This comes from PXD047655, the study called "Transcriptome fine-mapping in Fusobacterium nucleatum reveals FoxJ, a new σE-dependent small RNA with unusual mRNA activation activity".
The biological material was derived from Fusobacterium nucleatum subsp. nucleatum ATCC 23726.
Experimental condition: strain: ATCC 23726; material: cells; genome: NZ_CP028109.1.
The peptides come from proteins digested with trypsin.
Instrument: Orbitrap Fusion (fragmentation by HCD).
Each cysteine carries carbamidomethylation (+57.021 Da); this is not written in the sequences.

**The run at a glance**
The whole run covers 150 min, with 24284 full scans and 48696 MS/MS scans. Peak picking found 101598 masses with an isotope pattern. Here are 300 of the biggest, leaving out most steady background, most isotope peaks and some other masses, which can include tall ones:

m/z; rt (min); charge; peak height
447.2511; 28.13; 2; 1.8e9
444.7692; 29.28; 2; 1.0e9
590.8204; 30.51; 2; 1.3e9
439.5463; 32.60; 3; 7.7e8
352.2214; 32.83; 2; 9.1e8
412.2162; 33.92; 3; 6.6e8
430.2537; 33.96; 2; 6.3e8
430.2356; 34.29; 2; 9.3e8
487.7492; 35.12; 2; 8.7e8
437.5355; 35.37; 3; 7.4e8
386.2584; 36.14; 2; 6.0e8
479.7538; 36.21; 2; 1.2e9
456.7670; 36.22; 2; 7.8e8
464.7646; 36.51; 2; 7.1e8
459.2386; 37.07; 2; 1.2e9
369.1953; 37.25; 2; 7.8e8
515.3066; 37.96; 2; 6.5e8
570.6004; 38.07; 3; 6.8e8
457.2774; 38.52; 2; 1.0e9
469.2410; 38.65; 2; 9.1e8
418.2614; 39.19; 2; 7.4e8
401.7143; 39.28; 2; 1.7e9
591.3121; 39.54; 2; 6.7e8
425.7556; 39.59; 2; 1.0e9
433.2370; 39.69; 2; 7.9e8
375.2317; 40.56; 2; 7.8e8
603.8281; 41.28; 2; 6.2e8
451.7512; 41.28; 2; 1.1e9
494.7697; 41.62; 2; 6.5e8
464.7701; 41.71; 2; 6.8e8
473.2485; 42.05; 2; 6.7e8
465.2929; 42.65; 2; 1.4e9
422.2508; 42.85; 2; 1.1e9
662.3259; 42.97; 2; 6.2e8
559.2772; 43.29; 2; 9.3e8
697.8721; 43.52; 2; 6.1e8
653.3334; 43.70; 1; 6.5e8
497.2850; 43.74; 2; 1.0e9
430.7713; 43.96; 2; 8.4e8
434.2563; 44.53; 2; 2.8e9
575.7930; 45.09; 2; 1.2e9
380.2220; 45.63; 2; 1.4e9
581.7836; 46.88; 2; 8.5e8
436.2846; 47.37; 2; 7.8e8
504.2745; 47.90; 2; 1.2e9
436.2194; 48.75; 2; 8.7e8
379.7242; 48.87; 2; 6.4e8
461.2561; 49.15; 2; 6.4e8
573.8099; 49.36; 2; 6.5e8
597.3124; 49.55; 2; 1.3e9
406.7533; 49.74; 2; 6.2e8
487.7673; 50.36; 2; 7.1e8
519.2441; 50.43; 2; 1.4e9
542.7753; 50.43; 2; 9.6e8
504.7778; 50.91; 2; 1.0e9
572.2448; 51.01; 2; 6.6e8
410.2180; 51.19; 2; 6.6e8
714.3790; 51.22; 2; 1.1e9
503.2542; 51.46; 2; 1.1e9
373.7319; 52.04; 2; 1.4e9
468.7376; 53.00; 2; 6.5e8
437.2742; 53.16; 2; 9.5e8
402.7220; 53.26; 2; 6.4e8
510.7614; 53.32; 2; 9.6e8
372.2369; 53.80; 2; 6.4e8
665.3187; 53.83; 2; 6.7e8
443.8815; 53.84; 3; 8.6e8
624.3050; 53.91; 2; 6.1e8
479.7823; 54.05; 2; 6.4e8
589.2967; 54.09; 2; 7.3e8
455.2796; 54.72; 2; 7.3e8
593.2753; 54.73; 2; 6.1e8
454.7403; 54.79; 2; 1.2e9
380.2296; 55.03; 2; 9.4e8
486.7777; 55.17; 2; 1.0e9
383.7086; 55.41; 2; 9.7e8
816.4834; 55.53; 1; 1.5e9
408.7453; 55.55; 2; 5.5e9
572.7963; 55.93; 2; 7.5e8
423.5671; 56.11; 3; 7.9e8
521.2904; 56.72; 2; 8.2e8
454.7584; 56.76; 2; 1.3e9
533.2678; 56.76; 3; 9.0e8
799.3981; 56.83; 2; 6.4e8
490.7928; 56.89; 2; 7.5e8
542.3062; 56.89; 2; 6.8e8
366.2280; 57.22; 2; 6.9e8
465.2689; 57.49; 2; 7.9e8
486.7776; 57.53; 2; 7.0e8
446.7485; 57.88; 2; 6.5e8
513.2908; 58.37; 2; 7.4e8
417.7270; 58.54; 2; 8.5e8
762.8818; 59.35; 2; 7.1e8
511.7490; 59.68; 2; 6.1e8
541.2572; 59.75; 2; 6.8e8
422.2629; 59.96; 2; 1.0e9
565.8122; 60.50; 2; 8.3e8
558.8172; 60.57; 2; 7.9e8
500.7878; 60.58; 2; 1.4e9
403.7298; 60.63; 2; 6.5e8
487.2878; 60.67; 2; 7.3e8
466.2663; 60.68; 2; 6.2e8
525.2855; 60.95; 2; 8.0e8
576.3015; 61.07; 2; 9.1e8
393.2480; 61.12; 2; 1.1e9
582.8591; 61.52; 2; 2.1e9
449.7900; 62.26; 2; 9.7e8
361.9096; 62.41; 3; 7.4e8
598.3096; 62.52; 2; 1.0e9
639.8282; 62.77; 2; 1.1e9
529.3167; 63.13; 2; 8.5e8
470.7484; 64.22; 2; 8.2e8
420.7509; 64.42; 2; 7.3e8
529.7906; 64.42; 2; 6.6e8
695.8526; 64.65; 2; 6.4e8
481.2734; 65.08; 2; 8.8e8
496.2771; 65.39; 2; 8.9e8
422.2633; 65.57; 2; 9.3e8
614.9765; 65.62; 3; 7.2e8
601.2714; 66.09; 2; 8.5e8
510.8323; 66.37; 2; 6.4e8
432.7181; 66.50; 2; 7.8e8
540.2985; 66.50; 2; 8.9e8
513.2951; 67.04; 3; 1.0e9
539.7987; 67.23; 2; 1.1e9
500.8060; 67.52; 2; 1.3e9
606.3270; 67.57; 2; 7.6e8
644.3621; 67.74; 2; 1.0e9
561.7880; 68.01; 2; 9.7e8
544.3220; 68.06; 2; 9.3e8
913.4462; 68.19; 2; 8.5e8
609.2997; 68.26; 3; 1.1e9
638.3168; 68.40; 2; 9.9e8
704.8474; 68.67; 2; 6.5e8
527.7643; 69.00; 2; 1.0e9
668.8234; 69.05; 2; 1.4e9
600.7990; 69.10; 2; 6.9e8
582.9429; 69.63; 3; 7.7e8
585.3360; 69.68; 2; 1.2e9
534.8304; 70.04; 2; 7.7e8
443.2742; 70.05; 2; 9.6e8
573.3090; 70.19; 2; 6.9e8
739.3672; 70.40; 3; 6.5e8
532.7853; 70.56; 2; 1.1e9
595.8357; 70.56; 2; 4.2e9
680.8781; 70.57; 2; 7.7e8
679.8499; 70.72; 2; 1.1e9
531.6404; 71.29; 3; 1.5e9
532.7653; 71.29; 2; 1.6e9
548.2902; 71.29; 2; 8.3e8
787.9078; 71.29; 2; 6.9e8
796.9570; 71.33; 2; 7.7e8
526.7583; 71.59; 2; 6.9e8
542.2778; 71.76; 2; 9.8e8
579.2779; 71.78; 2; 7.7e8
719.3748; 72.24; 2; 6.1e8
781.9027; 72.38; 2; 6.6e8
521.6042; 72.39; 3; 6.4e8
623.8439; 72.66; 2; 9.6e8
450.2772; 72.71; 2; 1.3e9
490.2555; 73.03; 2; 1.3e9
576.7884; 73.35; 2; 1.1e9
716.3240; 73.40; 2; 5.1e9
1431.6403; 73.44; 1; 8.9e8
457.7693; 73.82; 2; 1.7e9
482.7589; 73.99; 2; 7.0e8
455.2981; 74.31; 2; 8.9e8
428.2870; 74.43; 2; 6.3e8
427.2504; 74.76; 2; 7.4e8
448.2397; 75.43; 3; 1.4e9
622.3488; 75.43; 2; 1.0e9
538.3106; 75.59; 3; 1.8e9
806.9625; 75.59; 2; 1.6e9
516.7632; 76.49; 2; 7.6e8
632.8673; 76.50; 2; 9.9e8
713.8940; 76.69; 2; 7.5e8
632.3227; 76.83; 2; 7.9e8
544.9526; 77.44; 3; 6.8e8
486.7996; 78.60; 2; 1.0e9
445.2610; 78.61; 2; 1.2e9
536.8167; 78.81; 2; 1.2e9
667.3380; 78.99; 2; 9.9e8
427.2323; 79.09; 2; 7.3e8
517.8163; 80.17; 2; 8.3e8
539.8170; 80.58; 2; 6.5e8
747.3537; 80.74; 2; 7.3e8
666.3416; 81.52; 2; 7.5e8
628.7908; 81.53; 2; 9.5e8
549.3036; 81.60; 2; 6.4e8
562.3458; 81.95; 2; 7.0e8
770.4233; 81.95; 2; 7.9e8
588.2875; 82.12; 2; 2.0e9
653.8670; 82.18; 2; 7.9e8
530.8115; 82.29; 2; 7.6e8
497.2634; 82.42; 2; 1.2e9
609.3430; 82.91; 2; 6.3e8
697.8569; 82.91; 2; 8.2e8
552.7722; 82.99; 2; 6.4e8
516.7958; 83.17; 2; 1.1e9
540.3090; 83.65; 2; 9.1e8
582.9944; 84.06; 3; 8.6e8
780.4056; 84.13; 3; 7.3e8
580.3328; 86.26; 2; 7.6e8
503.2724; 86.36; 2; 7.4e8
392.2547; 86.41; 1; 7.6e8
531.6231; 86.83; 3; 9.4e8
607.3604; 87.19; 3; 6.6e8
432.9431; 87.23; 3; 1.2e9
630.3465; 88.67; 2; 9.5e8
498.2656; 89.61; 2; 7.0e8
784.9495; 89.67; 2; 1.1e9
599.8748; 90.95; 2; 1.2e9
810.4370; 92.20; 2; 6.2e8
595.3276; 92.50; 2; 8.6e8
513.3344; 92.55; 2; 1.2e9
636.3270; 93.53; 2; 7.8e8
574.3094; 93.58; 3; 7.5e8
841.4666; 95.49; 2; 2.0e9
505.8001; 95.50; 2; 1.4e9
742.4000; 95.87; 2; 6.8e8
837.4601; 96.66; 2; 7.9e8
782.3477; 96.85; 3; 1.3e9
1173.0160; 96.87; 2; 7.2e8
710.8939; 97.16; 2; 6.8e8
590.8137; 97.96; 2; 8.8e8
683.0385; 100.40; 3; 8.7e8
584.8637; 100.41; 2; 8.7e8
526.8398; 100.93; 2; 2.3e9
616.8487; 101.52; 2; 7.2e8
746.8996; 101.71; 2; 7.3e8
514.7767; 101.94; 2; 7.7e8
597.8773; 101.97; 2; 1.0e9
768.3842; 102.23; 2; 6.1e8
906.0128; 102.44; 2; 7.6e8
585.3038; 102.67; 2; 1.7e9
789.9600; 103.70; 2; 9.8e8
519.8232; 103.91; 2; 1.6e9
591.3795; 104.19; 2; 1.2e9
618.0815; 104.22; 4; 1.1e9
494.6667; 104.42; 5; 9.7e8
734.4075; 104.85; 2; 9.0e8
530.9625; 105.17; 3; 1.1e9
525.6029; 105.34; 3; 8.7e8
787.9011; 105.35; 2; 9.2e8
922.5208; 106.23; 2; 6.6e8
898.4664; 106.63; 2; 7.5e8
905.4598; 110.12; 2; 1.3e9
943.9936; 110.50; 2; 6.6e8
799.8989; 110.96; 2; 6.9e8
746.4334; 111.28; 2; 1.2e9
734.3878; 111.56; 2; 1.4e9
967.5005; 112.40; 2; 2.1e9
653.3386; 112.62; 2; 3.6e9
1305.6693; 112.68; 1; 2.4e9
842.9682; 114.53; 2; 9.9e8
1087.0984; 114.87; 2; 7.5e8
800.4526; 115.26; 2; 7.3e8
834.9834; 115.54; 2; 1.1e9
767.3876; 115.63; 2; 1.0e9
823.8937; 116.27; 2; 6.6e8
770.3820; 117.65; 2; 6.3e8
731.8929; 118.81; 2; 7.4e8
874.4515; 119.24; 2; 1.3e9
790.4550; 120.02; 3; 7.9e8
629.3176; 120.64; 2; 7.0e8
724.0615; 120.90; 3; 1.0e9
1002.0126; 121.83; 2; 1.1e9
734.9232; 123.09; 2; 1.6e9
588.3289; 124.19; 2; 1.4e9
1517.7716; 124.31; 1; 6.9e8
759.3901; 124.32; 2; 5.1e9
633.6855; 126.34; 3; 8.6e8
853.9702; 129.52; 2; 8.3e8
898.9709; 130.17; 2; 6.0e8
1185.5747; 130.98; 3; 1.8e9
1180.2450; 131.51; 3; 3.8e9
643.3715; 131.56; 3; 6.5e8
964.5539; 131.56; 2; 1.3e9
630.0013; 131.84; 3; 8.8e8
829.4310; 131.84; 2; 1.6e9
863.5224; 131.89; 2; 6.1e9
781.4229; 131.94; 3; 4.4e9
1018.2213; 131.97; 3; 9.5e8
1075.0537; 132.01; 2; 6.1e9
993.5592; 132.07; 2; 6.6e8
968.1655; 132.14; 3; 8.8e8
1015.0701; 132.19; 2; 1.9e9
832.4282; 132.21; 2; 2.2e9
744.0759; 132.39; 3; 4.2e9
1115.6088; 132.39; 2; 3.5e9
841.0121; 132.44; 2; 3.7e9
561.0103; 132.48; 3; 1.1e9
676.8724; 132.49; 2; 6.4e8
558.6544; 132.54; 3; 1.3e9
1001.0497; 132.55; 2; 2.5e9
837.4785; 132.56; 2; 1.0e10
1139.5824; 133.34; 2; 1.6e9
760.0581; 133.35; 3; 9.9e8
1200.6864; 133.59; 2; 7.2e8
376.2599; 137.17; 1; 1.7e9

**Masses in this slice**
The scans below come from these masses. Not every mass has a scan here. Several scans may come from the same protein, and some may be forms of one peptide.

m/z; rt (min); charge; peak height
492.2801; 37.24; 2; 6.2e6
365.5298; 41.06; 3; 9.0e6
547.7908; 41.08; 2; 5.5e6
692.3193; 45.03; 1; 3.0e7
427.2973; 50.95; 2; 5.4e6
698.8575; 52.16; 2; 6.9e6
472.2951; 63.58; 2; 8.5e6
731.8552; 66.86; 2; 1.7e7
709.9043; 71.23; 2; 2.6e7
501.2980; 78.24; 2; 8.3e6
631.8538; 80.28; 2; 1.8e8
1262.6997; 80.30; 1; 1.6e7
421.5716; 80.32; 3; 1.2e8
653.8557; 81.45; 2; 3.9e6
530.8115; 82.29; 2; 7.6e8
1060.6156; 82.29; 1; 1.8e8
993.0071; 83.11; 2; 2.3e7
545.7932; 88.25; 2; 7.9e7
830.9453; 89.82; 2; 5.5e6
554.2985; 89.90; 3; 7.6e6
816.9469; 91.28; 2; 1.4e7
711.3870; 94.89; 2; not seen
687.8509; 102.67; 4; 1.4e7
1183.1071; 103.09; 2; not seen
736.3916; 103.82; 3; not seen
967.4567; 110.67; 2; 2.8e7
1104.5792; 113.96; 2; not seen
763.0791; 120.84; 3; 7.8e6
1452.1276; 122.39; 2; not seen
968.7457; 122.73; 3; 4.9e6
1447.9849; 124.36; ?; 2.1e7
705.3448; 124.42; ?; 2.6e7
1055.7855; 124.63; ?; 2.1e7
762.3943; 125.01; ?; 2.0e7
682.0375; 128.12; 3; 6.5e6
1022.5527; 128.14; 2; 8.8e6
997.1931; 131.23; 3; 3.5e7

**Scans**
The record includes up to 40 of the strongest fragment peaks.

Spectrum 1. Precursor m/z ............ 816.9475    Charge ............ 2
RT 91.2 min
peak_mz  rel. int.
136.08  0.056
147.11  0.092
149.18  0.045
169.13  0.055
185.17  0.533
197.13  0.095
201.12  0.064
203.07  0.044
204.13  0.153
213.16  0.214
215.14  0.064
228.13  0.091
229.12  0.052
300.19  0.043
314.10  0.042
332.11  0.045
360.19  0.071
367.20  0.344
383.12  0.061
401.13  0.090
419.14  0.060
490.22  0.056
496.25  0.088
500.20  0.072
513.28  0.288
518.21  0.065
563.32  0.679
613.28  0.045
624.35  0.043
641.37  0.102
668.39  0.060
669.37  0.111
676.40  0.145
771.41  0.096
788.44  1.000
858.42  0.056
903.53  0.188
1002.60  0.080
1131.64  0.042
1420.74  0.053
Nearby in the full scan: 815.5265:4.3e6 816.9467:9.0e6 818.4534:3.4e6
Proposed sequence: IVSN(deam)SEVLNLPVYGK
How sure: 0.98
Also possible: n/a
Marked peaks: 136.08 -> immonium Y, 147.11 -> y1, 169.13 -> internal PV-CO, 185.17 -> a2, 197.13 -> internal PV, 201.12 -> internal EV-CO, 203.07 -> internal SN(deam), 204.13 -> y2, 213.16 -> b2, 228.13 -> internal LN, 229.12 -> internal EV, 300.19 -> b3, 314.10 -> internal N(deam)SE-H2O, 332.11 -> internal N(deam)SE, 360.19 -> internal PVY, 367.20 -> y3, 419.14 -> internal SN(deam)SE, 563.32 -> y5, 613.28 -> b6-H2O, 676.40 -> y6, 903.53 -> y8, 1002.60 -> y9, 1131.64 -> y10, 1420.74 -> y13

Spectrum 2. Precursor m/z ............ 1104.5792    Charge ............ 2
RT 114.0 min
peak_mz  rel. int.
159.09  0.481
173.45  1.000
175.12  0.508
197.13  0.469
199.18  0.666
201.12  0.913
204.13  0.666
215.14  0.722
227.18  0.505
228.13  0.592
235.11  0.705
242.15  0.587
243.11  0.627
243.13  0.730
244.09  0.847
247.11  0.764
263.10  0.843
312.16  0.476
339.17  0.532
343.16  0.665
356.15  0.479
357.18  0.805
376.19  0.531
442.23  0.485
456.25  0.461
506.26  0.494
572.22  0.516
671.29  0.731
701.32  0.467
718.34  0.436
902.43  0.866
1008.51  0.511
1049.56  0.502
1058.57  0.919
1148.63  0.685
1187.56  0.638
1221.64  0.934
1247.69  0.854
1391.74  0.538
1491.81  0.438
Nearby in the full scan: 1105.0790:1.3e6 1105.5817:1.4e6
Proposed sequence: N(deam)FIENVVAVYPEESEVLKK
How sure: 0.85
Also possible: none of these (0.15)
Marked peaks: 235.11 -> a2, 263.10 -> b2, 339.17 -> internal IEN-H2O, 343.16 -> internal ENV, 356.15 -> internal PEE, 357.18 -> internal IEN, 376.19 -> b3, 442.23 -> internal ENVV, 456.25 -> internal IENV, 572.22 -> internal PEESE, 671.29 -> internal PEESEV, 701.32 -> b6-NH3, 718.34 -> b6, 1058.57 -> y9, 1221.64 -> y10, 1391.74 -> y12

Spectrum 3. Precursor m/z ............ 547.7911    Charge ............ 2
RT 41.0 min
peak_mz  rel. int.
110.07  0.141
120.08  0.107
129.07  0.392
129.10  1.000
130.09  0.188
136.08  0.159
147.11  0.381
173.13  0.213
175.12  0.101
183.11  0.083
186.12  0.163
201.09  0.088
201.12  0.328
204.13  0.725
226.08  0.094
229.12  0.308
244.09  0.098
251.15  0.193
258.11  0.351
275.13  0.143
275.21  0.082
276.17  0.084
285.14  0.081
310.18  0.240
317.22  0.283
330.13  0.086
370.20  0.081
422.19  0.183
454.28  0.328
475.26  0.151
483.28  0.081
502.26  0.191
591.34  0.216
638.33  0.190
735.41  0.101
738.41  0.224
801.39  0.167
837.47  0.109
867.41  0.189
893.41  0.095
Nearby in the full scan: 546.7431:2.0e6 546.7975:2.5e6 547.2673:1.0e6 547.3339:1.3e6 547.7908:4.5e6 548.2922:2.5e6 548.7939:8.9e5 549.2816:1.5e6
Proposed sequence: VKAEEIDYK
How sure: 0.90
Also possible: n/a
Marked peaks: 129.10 -> y1-H2O, 130.09 -> y1-NH3, 136.08 -> immonium Y, 147.11 -> y1, 310.18 -> y2, 867.41 -> y7

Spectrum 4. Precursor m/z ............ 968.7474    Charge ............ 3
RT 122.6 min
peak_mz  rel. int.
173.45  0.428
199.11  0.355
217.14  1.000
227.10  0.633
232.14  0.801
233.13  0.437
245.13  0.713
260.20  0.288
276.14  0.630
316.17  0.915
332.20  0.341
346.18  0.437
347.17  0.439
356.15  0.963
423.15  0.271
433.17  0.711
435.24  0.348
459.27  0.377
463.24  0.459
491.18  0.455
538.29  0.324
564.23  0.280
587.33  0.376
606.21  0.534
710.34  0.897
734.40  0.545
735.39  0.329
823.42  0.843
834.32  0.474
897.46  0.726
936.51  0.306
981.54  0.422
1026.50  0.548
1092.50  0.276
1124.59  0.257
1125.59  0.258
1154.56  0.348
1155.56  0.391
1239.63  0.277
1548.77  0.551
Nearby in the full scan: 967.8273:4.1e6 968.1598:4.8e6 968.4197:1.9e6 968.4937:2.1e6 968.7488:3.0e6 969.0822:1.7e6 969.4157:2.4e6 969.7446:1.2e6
Proposed sequence: SDNPDYDDIDIPEEMQEYFQINGR picked at isotope +1
How sure: 0.65
Also possible: SDN(deam)PDYDDIDIPEEMQEYFQINGR (0.20); none of these (0.15)
Marked peaks under the best match: 232.14 -> y2, 346.18 -> y3, 356.15 -> internal PEE, 459.27 -> y4, 491.18 -> internal PDYD, 587.33 -> y5, 606.21 -> internal PDYDD, 734.40 -> y6, 897.46 -> y7, 1026.50 -> y8, 1154.56 -> y9, 1155.56 -> y9 M+1

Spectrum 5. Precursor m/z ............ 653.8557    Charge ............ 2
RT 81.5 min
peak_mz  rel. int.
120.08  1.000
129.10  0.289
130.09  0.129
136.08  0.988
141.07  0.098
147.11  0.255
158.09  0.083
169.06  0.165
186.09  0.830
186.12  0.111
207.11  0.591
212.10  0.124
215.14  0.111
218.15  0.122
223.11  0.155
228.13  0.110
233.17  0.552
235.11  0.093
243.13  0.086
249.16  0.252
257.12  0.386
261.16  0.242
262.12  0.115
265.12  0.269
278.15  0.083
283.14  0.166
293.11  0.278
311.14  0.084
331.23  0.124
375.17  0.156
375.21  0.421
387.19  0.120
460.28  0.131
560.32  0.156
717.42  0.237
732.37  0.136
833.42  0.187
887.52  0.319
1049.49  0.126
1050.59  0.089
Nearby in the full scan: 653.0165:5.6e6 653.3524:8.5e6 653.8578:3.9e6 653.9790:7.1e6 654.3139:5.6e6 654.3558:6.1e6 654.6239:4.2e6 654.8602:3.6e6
Proposed sequence: ANAYGLGSIEIAK
How sure: 0.99
Also possible: n/a
Marked peaks: 129.10 -> y1-H2O, 130.09 -> y1-NH3, 136.08 -> immonium Y, 147.11 -> y1, 158.09 -> a2, 169.06 -> b2-NH3, 186.09 -> b2, 218.15 -> y2, 228.13 -> internal GLG, 257.12 -> b3, 331.23 -> y3, 387.19 -> internal GSIE, 460.28 -> y4, 717.42 -> y7, 887.52 -> y9, 1050.59 -> y10
Probable co-eluting peptide: LFYELGGMSETGDGKPMK, 3+, precursor 653.98. Ions: 261.16 -> b2, 278.15 -> y2, 375.21 -> y3, 560.32 -> y5, 732.37 -> y7, 833.42 -> y8, 1049.49 -> y10

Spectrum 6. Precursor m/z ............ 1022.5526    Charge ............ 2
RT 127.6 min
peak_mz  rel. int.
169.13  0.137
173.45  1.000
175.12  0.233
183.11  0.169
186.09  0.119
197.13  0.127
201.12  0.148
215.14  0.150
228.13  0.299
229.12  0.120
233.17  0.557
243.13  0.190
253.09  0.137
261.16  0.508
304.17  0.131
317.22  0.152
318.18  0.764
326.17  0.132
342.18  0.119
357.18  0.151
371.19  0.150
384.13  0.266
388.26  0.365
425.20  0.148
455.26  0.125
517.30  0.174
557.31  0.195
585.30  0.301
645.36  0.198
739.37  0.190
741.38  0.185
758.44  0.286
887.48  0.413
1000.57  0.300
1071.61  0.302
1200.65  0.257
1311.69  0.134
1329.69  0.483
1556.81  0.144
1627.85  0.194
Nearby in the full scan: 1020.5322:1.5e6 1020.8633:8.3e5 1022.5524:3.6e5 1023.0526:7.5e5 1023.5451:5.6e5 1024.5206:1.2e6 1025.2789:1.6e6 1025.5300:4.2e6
Proposed sequence: LFGVANLEEAIELQEAGIK
How sure: 0.99
Also possible: n/a
Marked peaks: 186.09 -> internal AN, 215.14 -> internal LE-CO, 228.13 -> internal NL, 233.17 -> a2, 243.13 -> internal LE, 261.16 -> b2, 304.17 -> internal FGV, 317.22 -> y3, 318.18 -> b3, 342.18 -> internal GVAN, 357.18 -> internal NLE, 371.19 -> internal ELQ, 388.26 -> y4, 517.30 -> y5, 585.30 -> b6-NH3, 645.36 -> y6, 758.44 -> y7, 887.48 -> y8, 1000.57 -> y9, 1071.61 -> y10, 1200.65 -> y11, 1311.69 -> y12-H2O, 1329.69 -> y12, 1556.81 -> y14, 1627.85 -> y15

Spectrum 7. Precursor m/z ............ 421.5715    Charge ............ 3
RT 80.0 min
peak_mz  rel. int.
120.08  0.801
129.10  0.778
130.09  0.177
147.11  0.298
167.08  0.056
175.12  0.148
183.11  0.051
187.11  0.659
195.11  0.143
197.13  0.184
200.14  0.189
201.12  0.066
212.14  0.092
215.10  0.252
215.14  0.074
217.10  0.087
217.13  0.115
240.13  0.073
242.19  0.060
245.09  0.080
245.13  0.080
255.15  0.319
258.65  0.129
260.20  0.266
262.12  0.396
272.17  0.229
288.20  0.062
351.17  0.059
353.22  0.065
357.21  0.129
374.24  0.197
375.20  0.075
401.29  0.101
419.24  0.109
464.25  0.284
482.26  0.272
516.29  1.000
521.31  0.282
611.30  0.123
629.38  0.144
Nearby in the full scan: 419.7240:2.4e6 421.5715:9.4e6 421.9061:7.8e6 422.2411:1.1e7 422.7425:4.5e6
Proposed sequence: ELKEELFNLK
How sure: 0.90
Also possible: n/a
Marked peaks: 120.08 -> immonium F, 129.10 -> y1-H2O, 130.09 -> y1-NH3, 147.11 -> y1, 215.14 -> a2, 242.19 -> y2-H2O, 260.20 -> y2, 353.22 -> b3-H2O, 357.21 -> y3-NH3, 374.24 -> y3, 375.20 -> internal LFN, 482.26 -> b4-H2O, 521.31 -> y4, 611.30 -> b5-H2O

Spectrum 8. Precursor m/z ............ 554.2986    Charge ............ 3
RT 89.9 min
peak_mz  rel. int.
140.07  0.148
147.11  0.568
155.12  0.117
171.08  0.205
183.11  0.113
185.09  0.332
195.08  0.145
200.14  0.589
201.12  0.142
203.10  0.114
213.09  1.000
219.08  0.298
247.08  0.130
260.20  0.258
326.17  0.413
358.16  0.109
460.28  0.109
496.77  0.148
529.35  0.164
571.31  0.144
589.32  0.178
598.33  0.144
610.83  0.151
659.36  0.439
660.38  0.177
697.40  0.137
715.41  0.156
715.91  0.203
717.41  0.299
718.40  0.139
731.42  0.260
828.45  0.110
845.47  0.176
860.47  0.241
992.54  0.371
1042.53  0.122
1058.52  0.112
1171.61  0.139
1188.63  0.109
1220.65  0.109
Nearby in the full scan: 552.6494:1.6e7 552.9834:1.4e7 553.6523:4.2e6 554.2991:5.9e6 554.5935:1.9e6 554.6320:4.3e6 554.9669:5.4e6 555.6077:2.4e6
Proposed sequence: ETLPDIFQKEEAIK
How sure: 0.99
Also possible: n/a
Marked peaks: 147.11 -> y1, 203.10 -> a2, 213.09 -> b2-H2O, 260.20 -> y2, 326.17 -> b3-H2O, 460.28 -> y4, 496.77 -> y8++, 571.31 -> y5-H2O, 589.32 -> y5, 610.83 -> y10++, 659.36 -> y11++, 717.41 -> y6, 828.45 -> y7-NH3, 845.47 -> y7, 992.54 -> y8, 1220.65 -> y10

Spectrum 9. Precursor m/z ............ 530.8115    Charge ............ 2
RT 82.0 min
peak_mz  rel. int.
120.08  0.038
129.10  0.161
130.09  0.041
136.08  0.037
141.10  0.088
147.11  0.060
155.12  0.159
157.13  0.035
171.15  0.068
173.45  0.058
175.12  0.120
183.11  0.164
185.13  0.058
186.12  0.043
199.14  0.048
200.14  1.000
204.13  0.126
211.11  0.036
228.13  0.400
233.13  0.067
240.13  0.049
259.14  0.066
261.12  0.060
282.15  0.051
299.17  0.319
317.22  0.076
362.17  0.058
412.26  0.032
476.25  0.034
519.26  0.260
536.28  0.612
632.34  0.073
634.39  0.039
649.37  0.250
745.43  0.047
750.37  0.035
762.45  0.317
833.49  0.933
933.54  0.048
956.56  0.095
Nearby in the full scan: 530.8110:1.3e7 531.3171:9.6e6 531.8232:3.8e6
Proposed sequence: NIALIPYTR
How sure: 0.99
Also possible: n/a
Marked peaks: 136.08 -> immonium Y, 157.13 -> internal IA-CO, 175.12 -> y1, 185.13 -> internal IA, 200.14 -> a2, 211.11 -> b2-NH3, 228.13 -> b2, 233.13 -> internal PY-CO, 259.14 -> y2-NH3, 261.12 -> internal PY, 282.15 -> b3-NH3, 299.17 -> b3, 362.17 -> internal PYT, 412.26 -> b4, 519.26 -> y4-NH3, 536.28 -> y4, 632.34 -> y5-NH3, 649.37 -> y5, 745.43 -> y6-NH3, 762.45 -> y6, 833.49 -> y7

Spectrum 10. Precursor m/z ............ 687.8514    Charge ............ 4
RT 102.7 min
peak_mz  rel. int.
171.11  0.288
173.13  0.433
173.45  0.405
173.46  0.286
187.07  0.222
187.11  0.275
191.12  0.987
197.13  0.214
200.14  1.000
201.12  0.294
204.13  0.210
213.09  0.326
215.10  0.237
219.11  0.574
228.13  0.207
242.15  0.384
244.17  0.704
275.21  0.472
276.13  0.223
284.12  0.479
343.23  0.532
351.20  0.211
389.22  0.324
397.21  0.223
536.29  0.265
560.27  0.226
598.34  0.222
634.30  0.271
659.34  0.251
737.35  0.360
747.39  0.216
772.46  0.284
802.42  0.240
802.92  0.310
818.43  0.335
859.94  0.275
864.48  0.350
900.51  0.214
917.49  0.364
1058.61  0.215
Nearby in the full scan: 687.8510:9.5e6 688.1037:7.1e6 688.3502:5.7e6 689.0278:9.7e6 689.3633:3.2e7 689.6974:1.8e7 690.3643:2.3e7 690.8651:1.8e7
Proposed sequence: unidentified

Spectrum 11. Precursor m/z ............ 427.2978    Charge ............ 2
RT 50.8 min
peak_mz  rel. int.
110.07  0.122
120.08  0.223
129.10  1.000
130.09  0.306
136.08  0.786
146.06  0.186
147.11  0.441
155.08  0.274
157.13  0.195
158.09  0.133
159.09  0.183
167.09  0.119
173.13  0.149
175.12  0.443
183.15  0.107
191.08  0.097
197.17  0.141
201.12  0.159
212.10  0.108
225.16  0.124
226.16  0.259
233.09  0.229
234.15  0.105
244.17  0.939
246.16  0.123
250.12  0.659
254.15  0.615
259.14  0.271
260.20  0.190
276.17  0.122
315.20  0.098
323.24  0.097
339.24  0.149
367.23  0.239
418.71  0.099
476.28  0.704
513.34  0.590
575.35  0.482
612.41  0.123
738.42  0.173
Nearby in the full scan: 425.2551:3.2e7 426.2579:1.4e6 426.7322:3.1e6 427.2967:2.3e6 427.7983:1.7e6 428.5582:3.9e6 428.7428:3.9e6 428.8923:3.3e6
Proposed sequence: KLVPGVLK
How sure: 0.85
Also possible: none of these (0.15)
Marked peaks: 129.10 -> y1-H2O, 130.09 -> y1-NH3, 147.11 -> y1, 225.16 -> b2-NH3, 260.20 -> y2, 323.24 -> b3-H2O, 513.34 -> y5, 612.41 -> y6

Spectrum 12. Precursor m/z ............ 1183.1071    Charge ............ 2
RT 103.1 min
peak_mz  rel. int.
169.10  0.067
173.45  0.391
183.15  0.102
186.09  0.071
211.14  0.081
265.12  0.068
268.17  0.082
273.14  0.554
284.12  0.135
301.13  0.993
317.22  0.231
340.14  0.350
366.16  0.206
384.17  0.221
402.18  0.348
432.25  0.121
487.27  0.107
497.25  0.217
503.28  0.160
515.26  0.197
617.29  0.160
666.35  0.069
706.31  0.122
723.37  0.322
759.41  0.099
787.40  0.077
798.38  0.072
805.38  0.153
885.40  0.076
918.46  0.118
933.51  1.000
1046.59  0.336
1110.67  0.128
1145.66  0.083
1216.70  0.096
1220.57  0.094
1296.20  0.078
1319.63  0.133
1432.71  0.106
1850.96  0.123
Proposed sequence: HYTLPADSTYAVLPIGYADGLK
How sure: 0.99
Also possible: n/a
Marked peaks: 169.10 -> internal PA, 183.15 -> internal LP-CO, 211.14 -> internal LP, 265.12 -> internal YT, 268.17 -> internal PIG, 273.14 -> a2, 284.12 -> internal PAD, 301.13 -> b2, 317.22 -> y3, 384.17 -> b3-H2O, 402.18 -> b3, 432.25 -> y4, 487.27 -> a4, 497.25 -> b4-H2O, 503.28 -> y5, 515.26 -> b4, 617.29 -> internal PIGYAD, 666.35 -> y6, 723.37 -> y7, 798.38 -> b7, 933.51 -> y9, 1046.59 -> y10, 1145.66 -> y11, 1216.70 -> y12, 1220.57 -> b11, 1319.63 -> b12, 1432.71 -> b13, 1850.96 -> y18

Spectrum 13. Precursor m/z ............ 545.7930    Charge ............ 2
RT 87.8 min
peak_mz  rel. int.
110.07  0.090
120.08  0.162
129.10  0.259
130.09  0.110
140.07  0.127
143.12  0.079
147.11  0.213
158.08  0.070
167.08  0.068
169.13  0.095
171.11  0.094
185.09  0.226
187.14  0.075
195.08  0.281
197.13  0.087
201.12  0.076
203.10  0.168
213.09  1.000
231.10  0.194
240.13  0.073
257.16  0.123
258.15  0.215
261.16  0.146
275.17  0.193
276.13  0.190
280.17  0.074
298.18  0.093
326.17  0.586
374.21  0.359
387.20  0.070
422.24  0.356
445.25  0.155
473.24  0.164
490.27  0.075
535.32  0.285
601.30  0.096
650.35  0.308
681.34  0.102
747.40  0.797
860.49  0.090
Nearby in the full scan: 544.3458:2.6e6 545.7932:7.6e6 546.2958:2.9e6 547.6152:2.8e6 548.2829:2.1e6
Against scan 8, this peptide measures about 570.30 Da lighter. Recurring here: scan 8's y1. Moved by the same mass, divided by the ion's charge: that scan's y7 to 275.17 (y2 here), y8 to 422.24 (y3 here), y10 to 650.35 (y5 here), y11++ to 374.21 (y6++ here).
Proposed sequence: ETLPDIFQK
How sure: 0.99
Also possible: n/a
Marked peaks: 120.08 -> immonium F, 129.10 -> y1-H2O, 130.09 -> y1-NH3, 147.11 -> y1, 203.10 -> a2, 213.09 -> b2-H2O, 231.10 -> b2, 257.16 -> y2-H2O, 258.15 -> y2-NH3, 275.17 -> y2, 276.13 -> internal FQ, 326.17 -> b3-H2O, 374.21 -> y6++, 422.24 -> y3, 473.24 -> internal PDIF, 535.32 -> y4, 601.30 -> internal PDIFQ, 650.35 -> y5, 747.40 -> y6, 860.49 -> y7

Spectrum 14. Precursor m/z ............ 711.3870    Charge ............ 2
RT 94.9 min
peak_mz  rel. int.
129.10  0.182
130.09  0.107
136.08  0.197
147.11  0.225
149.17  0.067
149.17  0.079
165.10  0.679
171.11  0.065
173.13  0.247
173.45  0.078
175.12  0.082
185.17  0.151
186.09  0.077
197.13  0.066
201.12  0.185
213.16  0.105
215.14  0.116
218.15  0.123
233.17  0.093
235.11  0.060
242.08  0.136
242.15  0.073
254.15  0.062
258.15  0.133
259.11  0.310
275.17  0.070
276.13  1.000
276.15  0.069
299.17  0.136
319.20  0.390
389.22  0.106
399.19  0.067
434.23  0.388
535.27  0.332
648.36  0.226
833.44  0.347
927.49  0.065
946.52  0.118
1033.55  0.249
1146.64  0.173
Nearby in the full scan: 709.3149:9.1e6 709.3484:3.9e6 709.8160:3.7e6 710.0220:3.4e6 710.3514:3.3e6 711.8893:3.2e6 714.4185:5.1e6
Proposed sequence: FQLSLGQLTN(deam)TAK
How sure: 0.99
Also possible: n/a
Marked peaks: 129.10 -> y1-H2O, 130.09 -> y1-NH3, 147.11 -> y1, 171.11 -> internal LG, 186.09 -> internal GQ, 197.13 -> internal LT-H2O, 201.12 -> y2-NH3, 215.14 -> internal LT, 218.15 -> y2, 242.15 -> internal QL, 258.15 -> internal SLG, 259.11 -> b2-NH3, 276.13 -> b2, 299.17 -> internal LGQ, 319.20 -> y3, 389.22 -> b3, 434.23 -> y4, 535.27 -> y5, 648.36 -> y6, 833.44 -> y8, 946.52 -> y9, 1033.55 -> y10, 1146.64 -> y11

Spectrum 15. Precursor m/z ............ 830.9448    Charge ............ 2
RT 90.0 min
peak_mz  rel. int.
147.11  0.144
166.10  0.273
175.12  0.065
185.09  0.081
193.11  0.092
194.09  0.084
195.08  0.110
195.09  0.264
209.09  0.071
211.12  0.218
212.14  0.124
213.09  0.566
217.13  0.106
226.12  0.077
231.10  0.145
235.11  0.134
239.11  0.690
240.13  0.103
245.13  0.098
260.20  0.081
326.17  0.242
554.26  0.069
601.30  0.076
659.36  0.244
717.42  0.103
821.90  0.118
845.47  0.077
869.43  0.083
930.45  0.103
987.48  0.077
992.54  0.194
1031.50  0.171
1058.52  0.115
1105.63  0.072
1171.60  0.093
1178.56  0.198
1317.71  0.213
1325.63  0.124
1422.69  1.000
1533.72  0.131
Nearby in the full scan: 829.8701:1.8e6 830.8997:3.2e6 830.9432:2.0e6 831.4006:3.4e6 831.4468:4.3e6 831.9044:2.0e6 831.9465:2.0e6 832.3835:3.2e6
The same neutral mass as scan 8, at another charge and at about the same time. Recurring here: scan 8's y1, y2, y6, y7, y8 and y11++.
Proposed sequence: ETLPDIFQKEEAIK
How sure: 0.99
Also possible: n/a
Marked peaks: 147.11 -> y1, 213.09 -> b2-H2O, 231.10 -> b2, 260.20 -> y2, 326.17 -> b3-H2O, 601.30 -> internal PDIFQ, 659.36 -> y11++, 717.42 -> y6, 845.47 -> y7, 992.54 -> y8, 1105.63 -> y9, 1317.71 -> y11

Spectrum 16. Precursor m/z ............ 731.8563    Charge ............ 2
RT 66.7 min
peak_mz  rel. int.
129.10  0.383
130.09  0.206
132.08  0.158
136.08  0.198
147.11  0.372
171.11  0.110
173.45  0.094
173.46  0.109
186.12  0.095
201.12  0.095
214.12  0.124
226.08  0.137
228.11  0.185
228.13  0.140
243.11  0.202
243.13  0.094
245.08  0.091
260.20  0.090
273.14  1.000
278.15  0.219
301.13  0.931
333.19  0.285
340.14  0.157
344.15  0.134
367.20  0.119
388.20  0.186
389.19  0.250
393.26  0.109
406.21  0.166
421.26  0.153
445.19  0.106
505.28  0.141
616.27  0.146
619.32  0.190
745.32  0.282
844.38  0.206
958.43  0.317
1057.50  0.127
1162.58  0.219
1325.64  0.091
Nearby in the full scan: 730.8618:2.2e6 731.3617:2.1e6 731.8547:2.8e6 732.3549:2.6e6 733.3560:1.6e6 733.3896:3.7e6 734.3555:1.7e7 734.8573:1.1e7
Proposed sequence: HYSLDEVNVQMK
How sure: 0.99
Also possible: n/a
Marked peaks: 129.10 -> y1-H2O, 130.09 -> y1-NH3, 136.08 -> immonium Y, 147.11 -> y1, 186.12 -> internal VN-CO, 201.12 -> internal SL, 214.12 -> internal VN, 228.13 -> internal VQ, 245.08 -> internal DE, 273.14 -> a2, 278.15 -> y2, 301.13 -> b2, 344.15 -> internal DEV, 388.20 -> y3-H2O, 389.19 -> y3-NH3, 406.21 -> y3, 445.19 -> internal SLDE, 505.28 -> y4, 616.27 -> b5, 619.32 -> y5, 745.32 -> b6, 844.38 -> b7, 958.43 -> b8, 1057.50 -> b9, 1162.58 -> y10, 1325.64 -> y11

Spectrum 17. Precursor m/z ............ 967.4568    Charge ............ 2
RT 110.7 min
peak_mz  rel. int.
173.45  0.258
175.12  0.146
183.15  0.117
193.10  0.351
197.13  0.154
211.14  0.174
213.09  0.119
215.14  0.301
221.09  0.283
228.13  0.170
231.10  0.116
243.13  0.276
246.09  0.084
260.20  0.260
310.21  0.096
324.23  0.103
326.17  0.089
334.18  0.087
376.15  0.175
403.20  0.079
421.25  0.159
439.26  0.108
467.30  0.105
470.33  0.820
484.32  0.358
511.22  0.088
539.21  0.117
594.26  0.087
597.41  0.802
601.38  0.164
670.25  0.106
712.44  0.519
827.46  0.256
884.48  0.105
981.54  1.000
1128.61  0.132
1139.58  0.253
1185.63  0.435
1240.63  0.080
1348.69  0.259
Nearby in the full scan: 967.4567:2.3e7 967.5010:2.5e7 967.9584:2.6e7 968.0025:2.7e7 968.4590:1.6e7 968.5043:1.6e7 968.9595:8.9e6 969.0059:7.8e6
Proposed sequence: GYLNMDTPDYYMPILK
How sure: 0.90
Also possible: n/a
Marked peaks: 193.10 -> a2, 221.09 -> b2, 260.20 -> y2, 324.23 -> internal PIL, 334.18 -> b3, 376.15 -> internal PDY, 470.33 -> y4, 539.21 -> internal PDYY, 601.38 -> y5, 670.25 -> internal PDYYM, 1139.58 -> y9, 1240.63 -> y10
Probable co-eluting peptide: ELLTEYGFPGDDIPVIR, 2+, precursor 967.50. Ions: 175.12 -> y1, 243.13 -> b2, 484.32 -> y4, 597.41 -> y5, 712.44 -> y6, 827.46 -> y7, 884.48 -> y8, 981.54 -> y9, 1128.61 -> y10, 1185.63 -> y11, 1348.69 -> y12

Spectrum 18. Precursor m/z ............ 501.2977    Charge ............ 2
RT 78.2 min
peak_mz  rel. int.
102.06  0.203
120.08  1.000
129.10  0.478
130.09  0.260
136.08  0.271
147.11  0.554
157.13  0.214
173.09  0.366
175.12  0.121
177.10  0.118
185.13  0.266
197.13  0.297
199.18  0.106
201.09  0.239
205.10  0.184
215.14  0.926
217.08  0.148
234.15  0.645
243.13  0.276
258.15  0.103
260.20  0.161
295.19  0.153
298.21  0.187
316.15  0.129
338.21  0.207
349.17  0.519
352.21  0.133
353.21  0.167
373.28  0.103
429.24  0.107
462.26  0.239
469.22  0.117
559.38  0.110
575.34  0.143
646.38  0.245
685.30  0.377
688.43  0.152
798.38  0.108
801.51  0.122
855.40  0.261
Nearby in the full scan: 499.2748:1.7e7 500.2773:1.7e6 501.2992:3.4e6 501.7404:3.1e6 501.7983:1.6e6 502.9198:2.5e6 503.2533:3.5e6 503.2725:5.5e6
Proposed sequence: AEIESVLLK
How sure: 0.99
Also possible: n/a
Marked peaks: 102.06 -> immonium E, 129.10 -> y1-H2O, 130.09 -> y1-NH3, 147.11 -> y1, 173.09 -> a2, 201.09 -> b2, 260.20 -> y2, 373.28 -> y3, 559.38 -> y5, 688.43 -> y6, 801.51 -> y7

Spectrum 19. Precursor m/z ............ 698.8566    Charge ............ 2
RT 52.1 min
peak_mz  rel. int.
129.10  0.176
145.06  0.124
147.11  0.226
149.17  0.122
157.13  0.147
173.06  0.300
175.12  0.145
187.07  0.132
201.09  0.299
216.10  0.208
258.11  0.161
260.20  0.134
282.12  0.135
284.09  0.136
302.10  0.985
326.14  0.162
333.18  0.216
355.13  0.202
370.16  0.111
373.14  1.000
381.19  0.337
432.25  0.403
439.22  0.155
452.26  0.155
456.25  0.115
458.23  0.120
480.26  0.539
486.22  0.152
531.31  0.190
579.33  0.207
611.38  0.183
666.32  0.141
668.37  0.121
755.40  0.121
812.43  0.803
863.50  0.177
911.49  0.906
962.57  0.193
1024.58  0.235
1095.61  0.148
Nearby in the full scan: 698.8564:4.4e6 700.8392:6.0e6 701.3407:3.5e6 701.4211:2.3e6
Proposed sequence: DGEAIVGSHVVGEK
How sure: 0.99
Also possible: n/a
Marked peaks: 129.10 -> y1-H2O, 145.06 -> a2, 147.11 -> y1, 173.06 -> b2, 187.07 -> internal GE, 201.09 -> internal EA, 258.11 -> internal GEA, 282.12 -> internal GSH, 284.09 -> b3-H2O, 302.10 -> b3, 333.18 -> y3, 355.13 -> b4-H2O, 373.14 -> b4, 381.19 -> internal VGSH, 432.25 -> y4, 456.25 -> y9++, 458.23 -> a5, 486.22 -> b5, 531.31 -> y5, 668.37 -> y6, 755.40 -> y7, 812.43 -> y8, 911.49 -> y9, 1024.58 -> y10, 1095.61 -> y11

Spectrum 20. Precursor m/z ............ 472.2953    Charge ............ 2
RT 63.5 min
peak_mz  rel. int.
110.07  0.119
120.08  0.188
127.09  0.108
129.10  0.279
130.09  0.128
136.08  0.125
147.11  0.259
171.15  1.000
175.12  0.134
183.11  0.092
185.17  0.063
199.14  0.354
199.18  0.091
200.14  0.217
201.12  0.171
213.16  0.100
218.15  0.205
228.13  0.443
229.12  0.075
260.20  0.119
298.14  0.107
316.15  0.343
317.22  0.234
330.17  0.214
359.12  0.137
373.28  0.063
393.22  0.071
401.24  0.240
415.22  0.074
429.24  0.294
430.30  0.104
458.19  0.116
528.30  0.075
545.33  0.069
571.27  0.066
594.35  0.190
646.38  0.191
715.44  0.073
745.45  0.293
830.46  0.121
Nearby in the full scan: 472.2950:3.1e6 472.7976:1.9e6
Proposed sequence: VVVTDIVAK
How sure: 0.99
Also possible: n/a
Marked peaks: 129.10 -> y1-H2O, 130.09 -> y1-NH3, 147.11 -> y1, 171.15 -> a2, 185.17 -> internal IV-CO, 199.14 -> b2, 200.14 -> y2-H2O, 201.12 -> y2-NH3, 213.16 -> internal IV, 218.15 -> y2, 229.12 -> internal DI, 298.14 -> internal VTD-H2O, 316.15 -> internal VTD, 317.22 -> y3, 330.17 -> internal TDI, 415.22 -> internal VVTD, 429.24 -> internal VTDI, 430.30 -> y4, 528.30 -> y5-NH3, 545.33 -> y5, 646.38 -> y6, 745.45 -> y7

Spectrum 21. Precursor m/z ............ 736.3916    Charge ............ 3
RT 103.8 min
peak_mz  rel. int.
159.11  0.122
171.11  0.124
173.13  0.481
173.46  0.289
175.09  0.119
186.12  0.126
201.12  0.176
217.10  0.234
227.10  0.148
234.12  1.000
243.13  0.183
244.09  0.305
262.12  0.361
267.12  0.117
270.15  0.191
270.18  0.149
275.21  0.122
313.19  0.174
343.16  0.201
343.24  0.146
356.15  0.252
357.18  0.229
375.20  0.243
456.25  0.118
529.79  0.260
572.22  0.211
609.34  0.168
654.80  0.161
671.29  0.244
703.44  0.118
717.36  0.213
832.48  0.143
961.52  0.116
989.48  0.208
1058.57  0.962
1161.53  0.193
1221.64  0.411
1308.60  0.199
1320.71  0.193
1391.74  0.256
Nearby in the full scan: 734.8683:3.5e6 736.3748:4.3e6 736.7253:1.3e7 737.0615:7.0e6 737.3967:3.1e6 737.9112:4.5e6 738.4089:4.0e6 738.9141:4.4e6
Against scan 2, this peptide measures about 0.99 Da lighter. The peaks in common include scan 2's y9, y10 and y12. Moved by the same mass: that scan's b2 to 262.12, b3 to 375.20, b6 to 717.36.
Proposed sequence: NFIENVVAVYPEESEVLKK
How sure: 0.99
Also possible: n/a
Marked peaks: 171.11 -> internal VA, 227.10 -> internal PE, 234.12 -> a2, 243.13 -> internal IE, 244.09 -> internal EN, 262.12 -> b2, 270.18 -> internal VVA, 275.21 -> y2, 313.19 -> internal NVV, 343.16 -> internal ENV, 356.15 -> internal PEE, 357.18 -> internal IEN, 375.20 -> b3, 456.25 -> internal IENV, 529.79 -> y9++, 572.22 -> internal PEESE, 671.29 -> internal PEESEV, 703.44 -> y6, 717.36 -> b6, 832.48 -> y7, 961.52 -> y8, 1058.57 -> y9, 1221.64 -> y10, 1320.71 -> y11, 1391.74 -> y12

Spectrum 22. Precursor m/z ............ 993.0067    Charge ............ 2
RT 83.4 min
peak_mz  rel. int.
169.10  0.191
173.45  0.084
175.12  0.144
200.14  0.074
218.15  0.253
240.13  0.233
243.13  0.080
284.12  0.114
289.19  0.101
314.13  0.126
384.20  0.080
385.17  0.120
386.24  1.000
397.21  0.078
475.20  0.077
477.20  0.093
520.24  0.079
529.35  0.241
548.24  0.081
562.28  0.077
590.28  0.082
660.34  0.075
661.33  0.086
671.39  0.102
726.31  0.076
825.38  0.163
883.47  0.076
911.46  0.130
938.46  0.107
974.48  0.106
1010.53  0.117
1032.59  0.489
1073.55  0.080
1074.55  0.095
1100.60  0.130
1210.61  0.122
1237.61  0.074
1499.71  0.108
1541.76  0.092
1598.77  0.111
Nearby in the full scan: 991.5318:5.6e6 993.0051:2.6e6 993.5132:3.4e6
Proposed sequence: none found
Several fragments fit a peptide of similar m/z: APTDYLLHVDSETGVPAAK, 2+, precursor 992.51. Ions: 169.10 -> b2, 218.15 -> y2, 289.19 -> y3, 385.17 -> b4, 386.24 -> y4, 548.24 -> b5, 911.46 -> b8, 974.48 -> y10, 1010.53 -> b9, 1073.55 -> y11, 1210.61 -> y12, 1499.71 -> b14, 1598.77 -> b15

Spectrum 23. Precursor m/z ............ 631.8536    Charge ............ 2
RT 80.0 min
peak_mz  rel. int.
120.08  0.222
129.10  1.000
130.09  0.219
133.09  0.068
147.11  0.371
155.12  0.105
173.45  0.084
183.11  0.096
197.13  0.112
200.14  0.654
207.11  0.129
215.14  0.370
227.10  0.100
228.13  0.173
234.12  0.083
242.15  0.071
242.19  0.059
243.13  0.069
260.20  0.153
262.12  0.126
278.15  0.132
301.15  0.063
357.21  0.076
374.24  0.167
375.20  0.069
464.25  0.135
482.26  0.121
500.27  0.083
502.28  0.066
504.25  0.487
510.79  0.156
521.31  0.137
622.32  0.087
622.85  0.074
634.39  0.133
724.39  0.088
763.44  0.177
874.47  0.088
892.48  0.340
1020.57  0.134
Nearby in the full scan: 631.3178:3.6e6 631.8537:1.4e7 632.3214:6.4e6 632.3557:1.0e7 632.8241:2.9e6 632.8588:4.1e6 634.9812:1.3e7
Same neutral mass as scan 7, at another charge and at about the same time. Shared peaks include scan 7's y1, y2, y3 and y4.
Proposed sequence: ELKEELFNLK
How sure: 0.99
Also possible: n/a
Marked peaks: 120.08 -> immonium F, 129.10 -> y1-H2O, 130.09 -> y1-NH3, 147.11 -> y1, 200.14 -> internal NL-CO, 215.14 -> a2, 228.13 -> internal NL, 234.12 -> internal FN-CO, 242.19 -> y2-H2O, 243.13 -> b2, 260.20 -> y2, 262.12 -> internal FN, 357.21 -> y3-NH3, 374.24 -> y3, 375.20 -> internal LFN, 482.26 -> b4-H2O, 500.27 -> b4, 502.28 -> y8-NH3++, 504.25 -> internal ELFN, 510.79 -> y8++, 521.31 -> y4, 622.85 -> parent-H2O++, 634.39 -> y5, 724.39 -> b6-H2O, 763.44 -> y6, 874.47 -> y7-H2O, 892.48 -> y7, 1020.57 -> y8

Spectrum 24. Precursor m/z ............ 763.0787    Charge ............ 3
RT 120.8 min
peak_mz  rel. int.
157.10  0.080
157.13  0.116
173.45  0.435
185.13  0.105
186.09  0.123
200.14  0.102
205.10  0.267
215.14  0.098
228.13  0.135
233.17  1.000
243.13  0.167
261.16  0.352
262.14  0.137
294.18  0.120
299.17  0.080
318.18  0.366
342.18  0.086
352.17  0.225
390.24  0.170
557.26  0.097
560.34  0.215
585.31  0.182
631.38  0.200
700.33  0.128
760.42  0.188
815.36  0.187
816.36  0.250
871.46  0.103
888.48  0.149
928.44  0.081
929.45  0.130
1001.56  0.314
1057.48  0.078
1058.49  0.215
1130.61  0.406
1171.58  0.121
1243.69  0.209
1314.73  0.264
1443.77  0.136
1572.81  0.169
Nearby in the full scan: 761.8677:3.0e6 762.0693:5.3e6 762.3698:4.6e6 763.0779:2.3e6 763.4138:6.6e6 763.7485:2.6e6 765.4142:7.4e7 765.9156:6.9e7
Compared with scan 6, this peptide measures about 243.12 Da heavier. The peaks in common include scan 6's b2 and b3. Shifted by that mass: scan 6's y3 to 560.34 (y5 here), y4 to 631.38 (y6 here), y5 to 760.42 (y7 here), y6 to 888.48 (y8 here), y7 to 1001.56 (y9 here).
Proposed sequence: LFGVANLEEAIELQEAGIKDK
How sure: 0.99
Also possible: n/a
Marked peaks: 157.10 -> internal GV, 157.13 -> internal AI-CO, 185.13 -> internal AI, 186.09 -> internal AN, 200.14 -> internal NL-CO, 205.10 -> internal FG, 215.14 -> internal LE-CO, 228.13 -> internal NL, 233.17 -> a2, 243.13 -> internal LE, 261.16 -> b2, 262.14 -> y2, 299.17 -> internal ANL, 318.18 -> b3, 342.18 -> internal GVAN, 390.24 -> y3, 560.34 -> y5, 585.31 -> b6-NH3, 631.38 -> y6, 760.42 -> y7, 871.46 -> y8-NH3, 888.48 -> y8, 1001.56 -> y9, 1130.61 -> y10, 1243.69 -> y11, 1314.73 -> y12, 1443.77 -> y13, 1572.81 -> y14

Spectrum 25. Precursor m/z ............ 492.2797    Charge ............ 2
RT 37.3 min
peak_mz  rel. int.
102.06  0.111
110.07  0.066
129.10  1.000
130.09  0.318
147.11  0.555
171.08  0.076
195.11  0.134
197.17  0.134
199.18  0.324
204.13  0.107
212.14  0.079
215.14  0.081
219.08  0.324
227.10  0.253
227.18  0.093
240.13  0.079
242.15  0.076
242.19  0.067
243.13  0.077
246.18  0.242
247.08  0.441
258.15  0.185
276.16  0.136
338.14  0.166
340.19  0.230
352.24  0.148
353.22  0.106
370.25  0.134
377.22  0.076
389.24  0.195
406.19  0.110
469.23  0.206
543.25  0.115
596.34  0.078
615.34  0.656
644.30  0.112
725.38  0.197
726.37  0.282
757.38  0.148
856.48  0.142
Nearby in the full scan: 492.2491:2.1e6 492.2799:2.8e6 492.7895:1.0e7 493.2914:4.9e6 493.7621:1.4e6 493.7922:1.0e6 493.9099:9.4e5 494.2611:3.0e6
Proposed sequence: LILTHSDGK
How sure: 0.99
Also possible: n/a
Marked peaks: 110.07 -> immonium H, 129.10 -> y1-H2O, 130.09 -> y1-NH3, 147.11 -> y1, 199.18 -> a2, 204.13 -> y2, 227.18 -> b2, 406.19 -> y4, 543.25 -> y5, 644.30 -> y6, 757.38 -> y7
Probable co-eluting peptide: KLQPELEK, 2+, precursor 492.79. Ions: 242.19 -> b2, 276.16 -> y2, 370.25 -> b3, 389.24 -> y3, 596.34 -> b5, 615.34 -> y5, 856.48 -> y7

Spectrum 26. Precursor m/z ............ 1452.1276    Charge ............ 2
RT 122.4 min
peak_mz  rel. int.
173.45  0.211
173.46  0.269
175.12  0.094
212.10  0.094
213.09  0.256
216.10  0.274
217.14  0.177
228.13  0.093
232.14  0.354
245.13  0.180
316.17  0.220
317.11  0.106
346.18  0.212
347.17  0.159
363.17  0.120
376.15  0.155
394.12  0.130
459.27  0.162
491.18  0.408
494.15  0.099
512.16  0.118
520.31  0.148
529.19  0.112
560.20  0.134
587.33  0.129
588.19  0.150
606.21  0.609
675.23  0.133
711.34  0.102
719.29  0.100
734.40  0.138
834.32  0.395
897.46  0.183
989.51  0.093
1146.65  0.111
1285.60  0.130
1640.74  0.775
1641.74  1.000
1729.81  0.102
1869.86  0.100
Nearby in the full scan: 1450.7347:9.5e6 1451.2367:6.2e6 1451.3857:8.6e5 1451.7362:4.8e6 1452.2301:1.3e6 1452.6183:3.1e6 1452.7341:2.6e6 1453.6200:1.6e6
Proposed sequence: SDNPDYDDIDIPEEMQEYFQINGR
How sure: 0.90
Also possible: n/a
Marked peaks: 175.12 -> y1, 232.14 -> y2, 317.11 -> b3, 346.18 -> y3, 376.15 -> internal PDY, 394.12 -> internal DYD, 459.27 -> y4, 491.18 -> internal PDYD, 512.16 -> b5-NH3, 529.19 -> b5, 587.33 -> y5, 606.21 -> internal PDYDD, 675.23 -> b6-NH3, 719.29 -> internal PDYDDI, 734.40 -> y6, 897.46 -> y7, 1285.60 -> y10, 1640.74 -> y13, 1641.74 -> y13 M+1

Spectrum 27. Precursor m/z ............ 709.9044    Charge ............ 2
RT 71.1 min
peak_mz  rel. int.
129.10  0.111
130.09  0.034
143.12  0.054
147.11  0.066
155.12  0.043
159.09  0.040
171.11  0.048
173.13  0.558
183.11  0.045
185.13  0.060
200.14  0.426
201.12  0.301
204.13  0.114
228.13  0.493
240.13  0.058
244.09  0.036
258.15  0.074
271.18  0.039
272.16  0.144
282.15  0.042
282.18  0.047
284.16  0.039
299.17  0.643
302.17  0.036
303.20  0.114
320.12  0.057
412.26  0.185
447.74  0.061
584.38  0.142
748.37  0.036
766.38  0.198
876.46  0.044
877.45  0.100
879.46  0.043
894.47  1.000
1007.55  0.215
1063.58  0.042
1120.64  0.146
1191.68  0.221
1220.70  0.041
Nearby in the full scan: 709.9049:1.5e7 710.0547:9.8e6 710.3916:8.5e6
Relative to scan 9, this peptide measures about 358.19 Da heavier. The peaks in common include scan 9's b2, b3 and b4. Shifted by that mass: that scan's y4 to 894.47 (y7 here), y5 to 1007.55 (y8 here), y6 to 1120.64 (y9 here), y7 to 1191.68 (y10 here).
Proposed sequence: NIALIPYTRTEK
How sure: 0.90
Also possible: n/a
Marked peaks: 129.10 -> y1-H2O, 130.09 -> y1-NH3, 147.11 -> y1, 185.13 -> internal IA, 200.14 -> a2, 228.13 -> b2, 258.15 -> y2-H2O, 271.18 -> a3, 282.15 -> b3-NH3, 299.17 -> b3, 412.26 -> b4, 447.74 -> y7++, 748.37 -> internal PYTRTE, 876.46 -> y7-H2O, 877.45 -> y7-NH3, 894.47 -> y7, 1007.55 -> y8, 1120.64 -> y9, 1191.68 -> y10

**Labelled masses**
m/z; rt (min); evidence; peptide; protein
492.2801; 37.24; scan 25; LILTHSDGK; YokE-like PH domain-containing protein (D5RED7)
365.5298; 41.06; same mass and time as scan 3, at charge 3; VKAEEIDYK; rpsR
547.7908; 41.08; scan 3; VKAEEIDYK; rpsR
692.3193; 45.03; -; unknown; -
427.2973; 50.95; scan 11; KLVPGVLK; -
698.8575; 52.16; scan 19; DGEAIVGSHVVGEK; Efflux ABC transporter, permease protein (D5RCA9)
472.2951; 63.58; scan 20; VVVTDIVAK; FMN-binding domain protein (D5RAR3)
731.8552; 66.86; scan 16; HYSLDEVNVQMK; YokE-like PH domain-containing protein (D5RED7)
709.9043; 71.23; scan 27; NIALIPYTRTEK; rpsR
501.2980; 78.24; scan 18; AEIESVLLK; Efflux ABC transporter, permease protein (D5RCA9)
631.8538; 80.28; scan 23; ELKEELFNLK; rpmC
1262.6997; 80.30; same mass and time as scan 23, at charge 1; ELKEELFNLK; rpmC
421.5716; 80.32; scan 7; ELKEELFNLK; rpmC
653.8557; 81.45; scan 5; ANAYGLGSIEIAK; alr
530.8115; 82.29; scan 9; NIALIPYTR; rpsR
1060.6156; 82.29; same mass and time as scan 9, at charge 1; NIALIPYTR; rpsR
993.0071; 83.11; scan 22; unknown; -
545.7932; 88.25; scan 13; ETLPDIFQK; Peptidase S24-like protein (D5RB82)
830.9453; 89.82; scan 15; ETLPDIFQKEEAIK; Peptidase S24-like protein (D5RB82)
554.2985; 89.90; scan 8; ETLPDIFQKEEAIK; Peptidase S24-like protein (D5RB82)
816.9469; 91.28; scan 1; IVSN(deam)SEVLNLPVYGK; Peptidase S24-like protein (D5RB82)
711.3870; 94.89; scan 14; FQLSLGQLTN(deam)TAK; rpmC
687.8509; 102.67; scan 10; unknown; -
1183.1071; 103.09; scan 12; HYTLPADSTYAVLPIGYADGLK; alr
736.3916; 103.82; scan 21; NFIENVVAVYPEESEVLKK; Peptidase S24-like protein (D5RB82)
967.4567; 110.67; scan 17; GYLNMDTPDYYMPILK; Peptidase S24-like protein (D5RB82)
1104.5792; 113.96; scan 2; N(deam)FIENVVAVYPEESEVLKK; Peptidase S24-like protein (D5RB82)
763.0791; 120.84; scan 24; LFGVANLEEAIELQEAGIKDK; alr
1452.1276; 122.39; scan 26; SDNPDYDDIDIPEEMQEYFQINGR; Peptidase S24-like protein (D5RB82)
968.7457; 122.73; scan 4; SDNPDYDDIDIPEEMQEYFQINGR picked at isotope +1 (uncertain); Peptidase S24-like protein (D5RB82)
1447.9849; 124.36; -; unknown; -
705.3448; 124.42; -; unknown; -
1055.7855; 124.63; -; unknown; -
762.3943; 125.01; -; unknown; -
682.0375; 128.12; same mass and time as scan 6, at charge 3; LFGVANLEEAIELQEAGIK; alr
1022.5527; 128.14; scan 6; LFGVANLEEAIELQEAGIK; alr
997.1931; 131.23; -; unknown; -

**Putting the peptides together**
- Scans 1, 2, 4, 8, 13, 15, 17, 21 and 26: 6 peptides of Peptidase S24-like protein (HMPREF0397_0467, D5RB82). These scans cover residues 45-63, 68-96, 102-117 and 185-208 of its 219 residues.
- Scans 3, 9 and 27: 3 peptides of Small ribosomal subunit protein bS18 (rpsR, Q8RIE4). These scans cover residues 13-21 and 61-72 of its 72 residues.
- Scans 5, 6, 12 and 24: 4 peptides of Alanine racemase (alr, Q8RGA2). These scans cover residues 34-46, 55-75 and 254-275 of its 354 residues.
- Scans 7, 14 and 23: 2 peptides of Large ribosomal subunit protein uL29 (rpmC, Q8RIG3). These scans cover residues 20-42 of its 60 residues.
- Scans 16 and 25: 2 peptides of YokE-like PH domain-containing protein (HMPREF0397_1572, D5RED7). These scans cover residues 72-83 and 92-100 of its 127 residues.
- Scans 18 and 19: 2 peptides of Efflux ABC transporter, permease protein (HMPREF0397_0844, D5RCA9). These scans cover residues 70-78 and 148-161 of its 401 residues.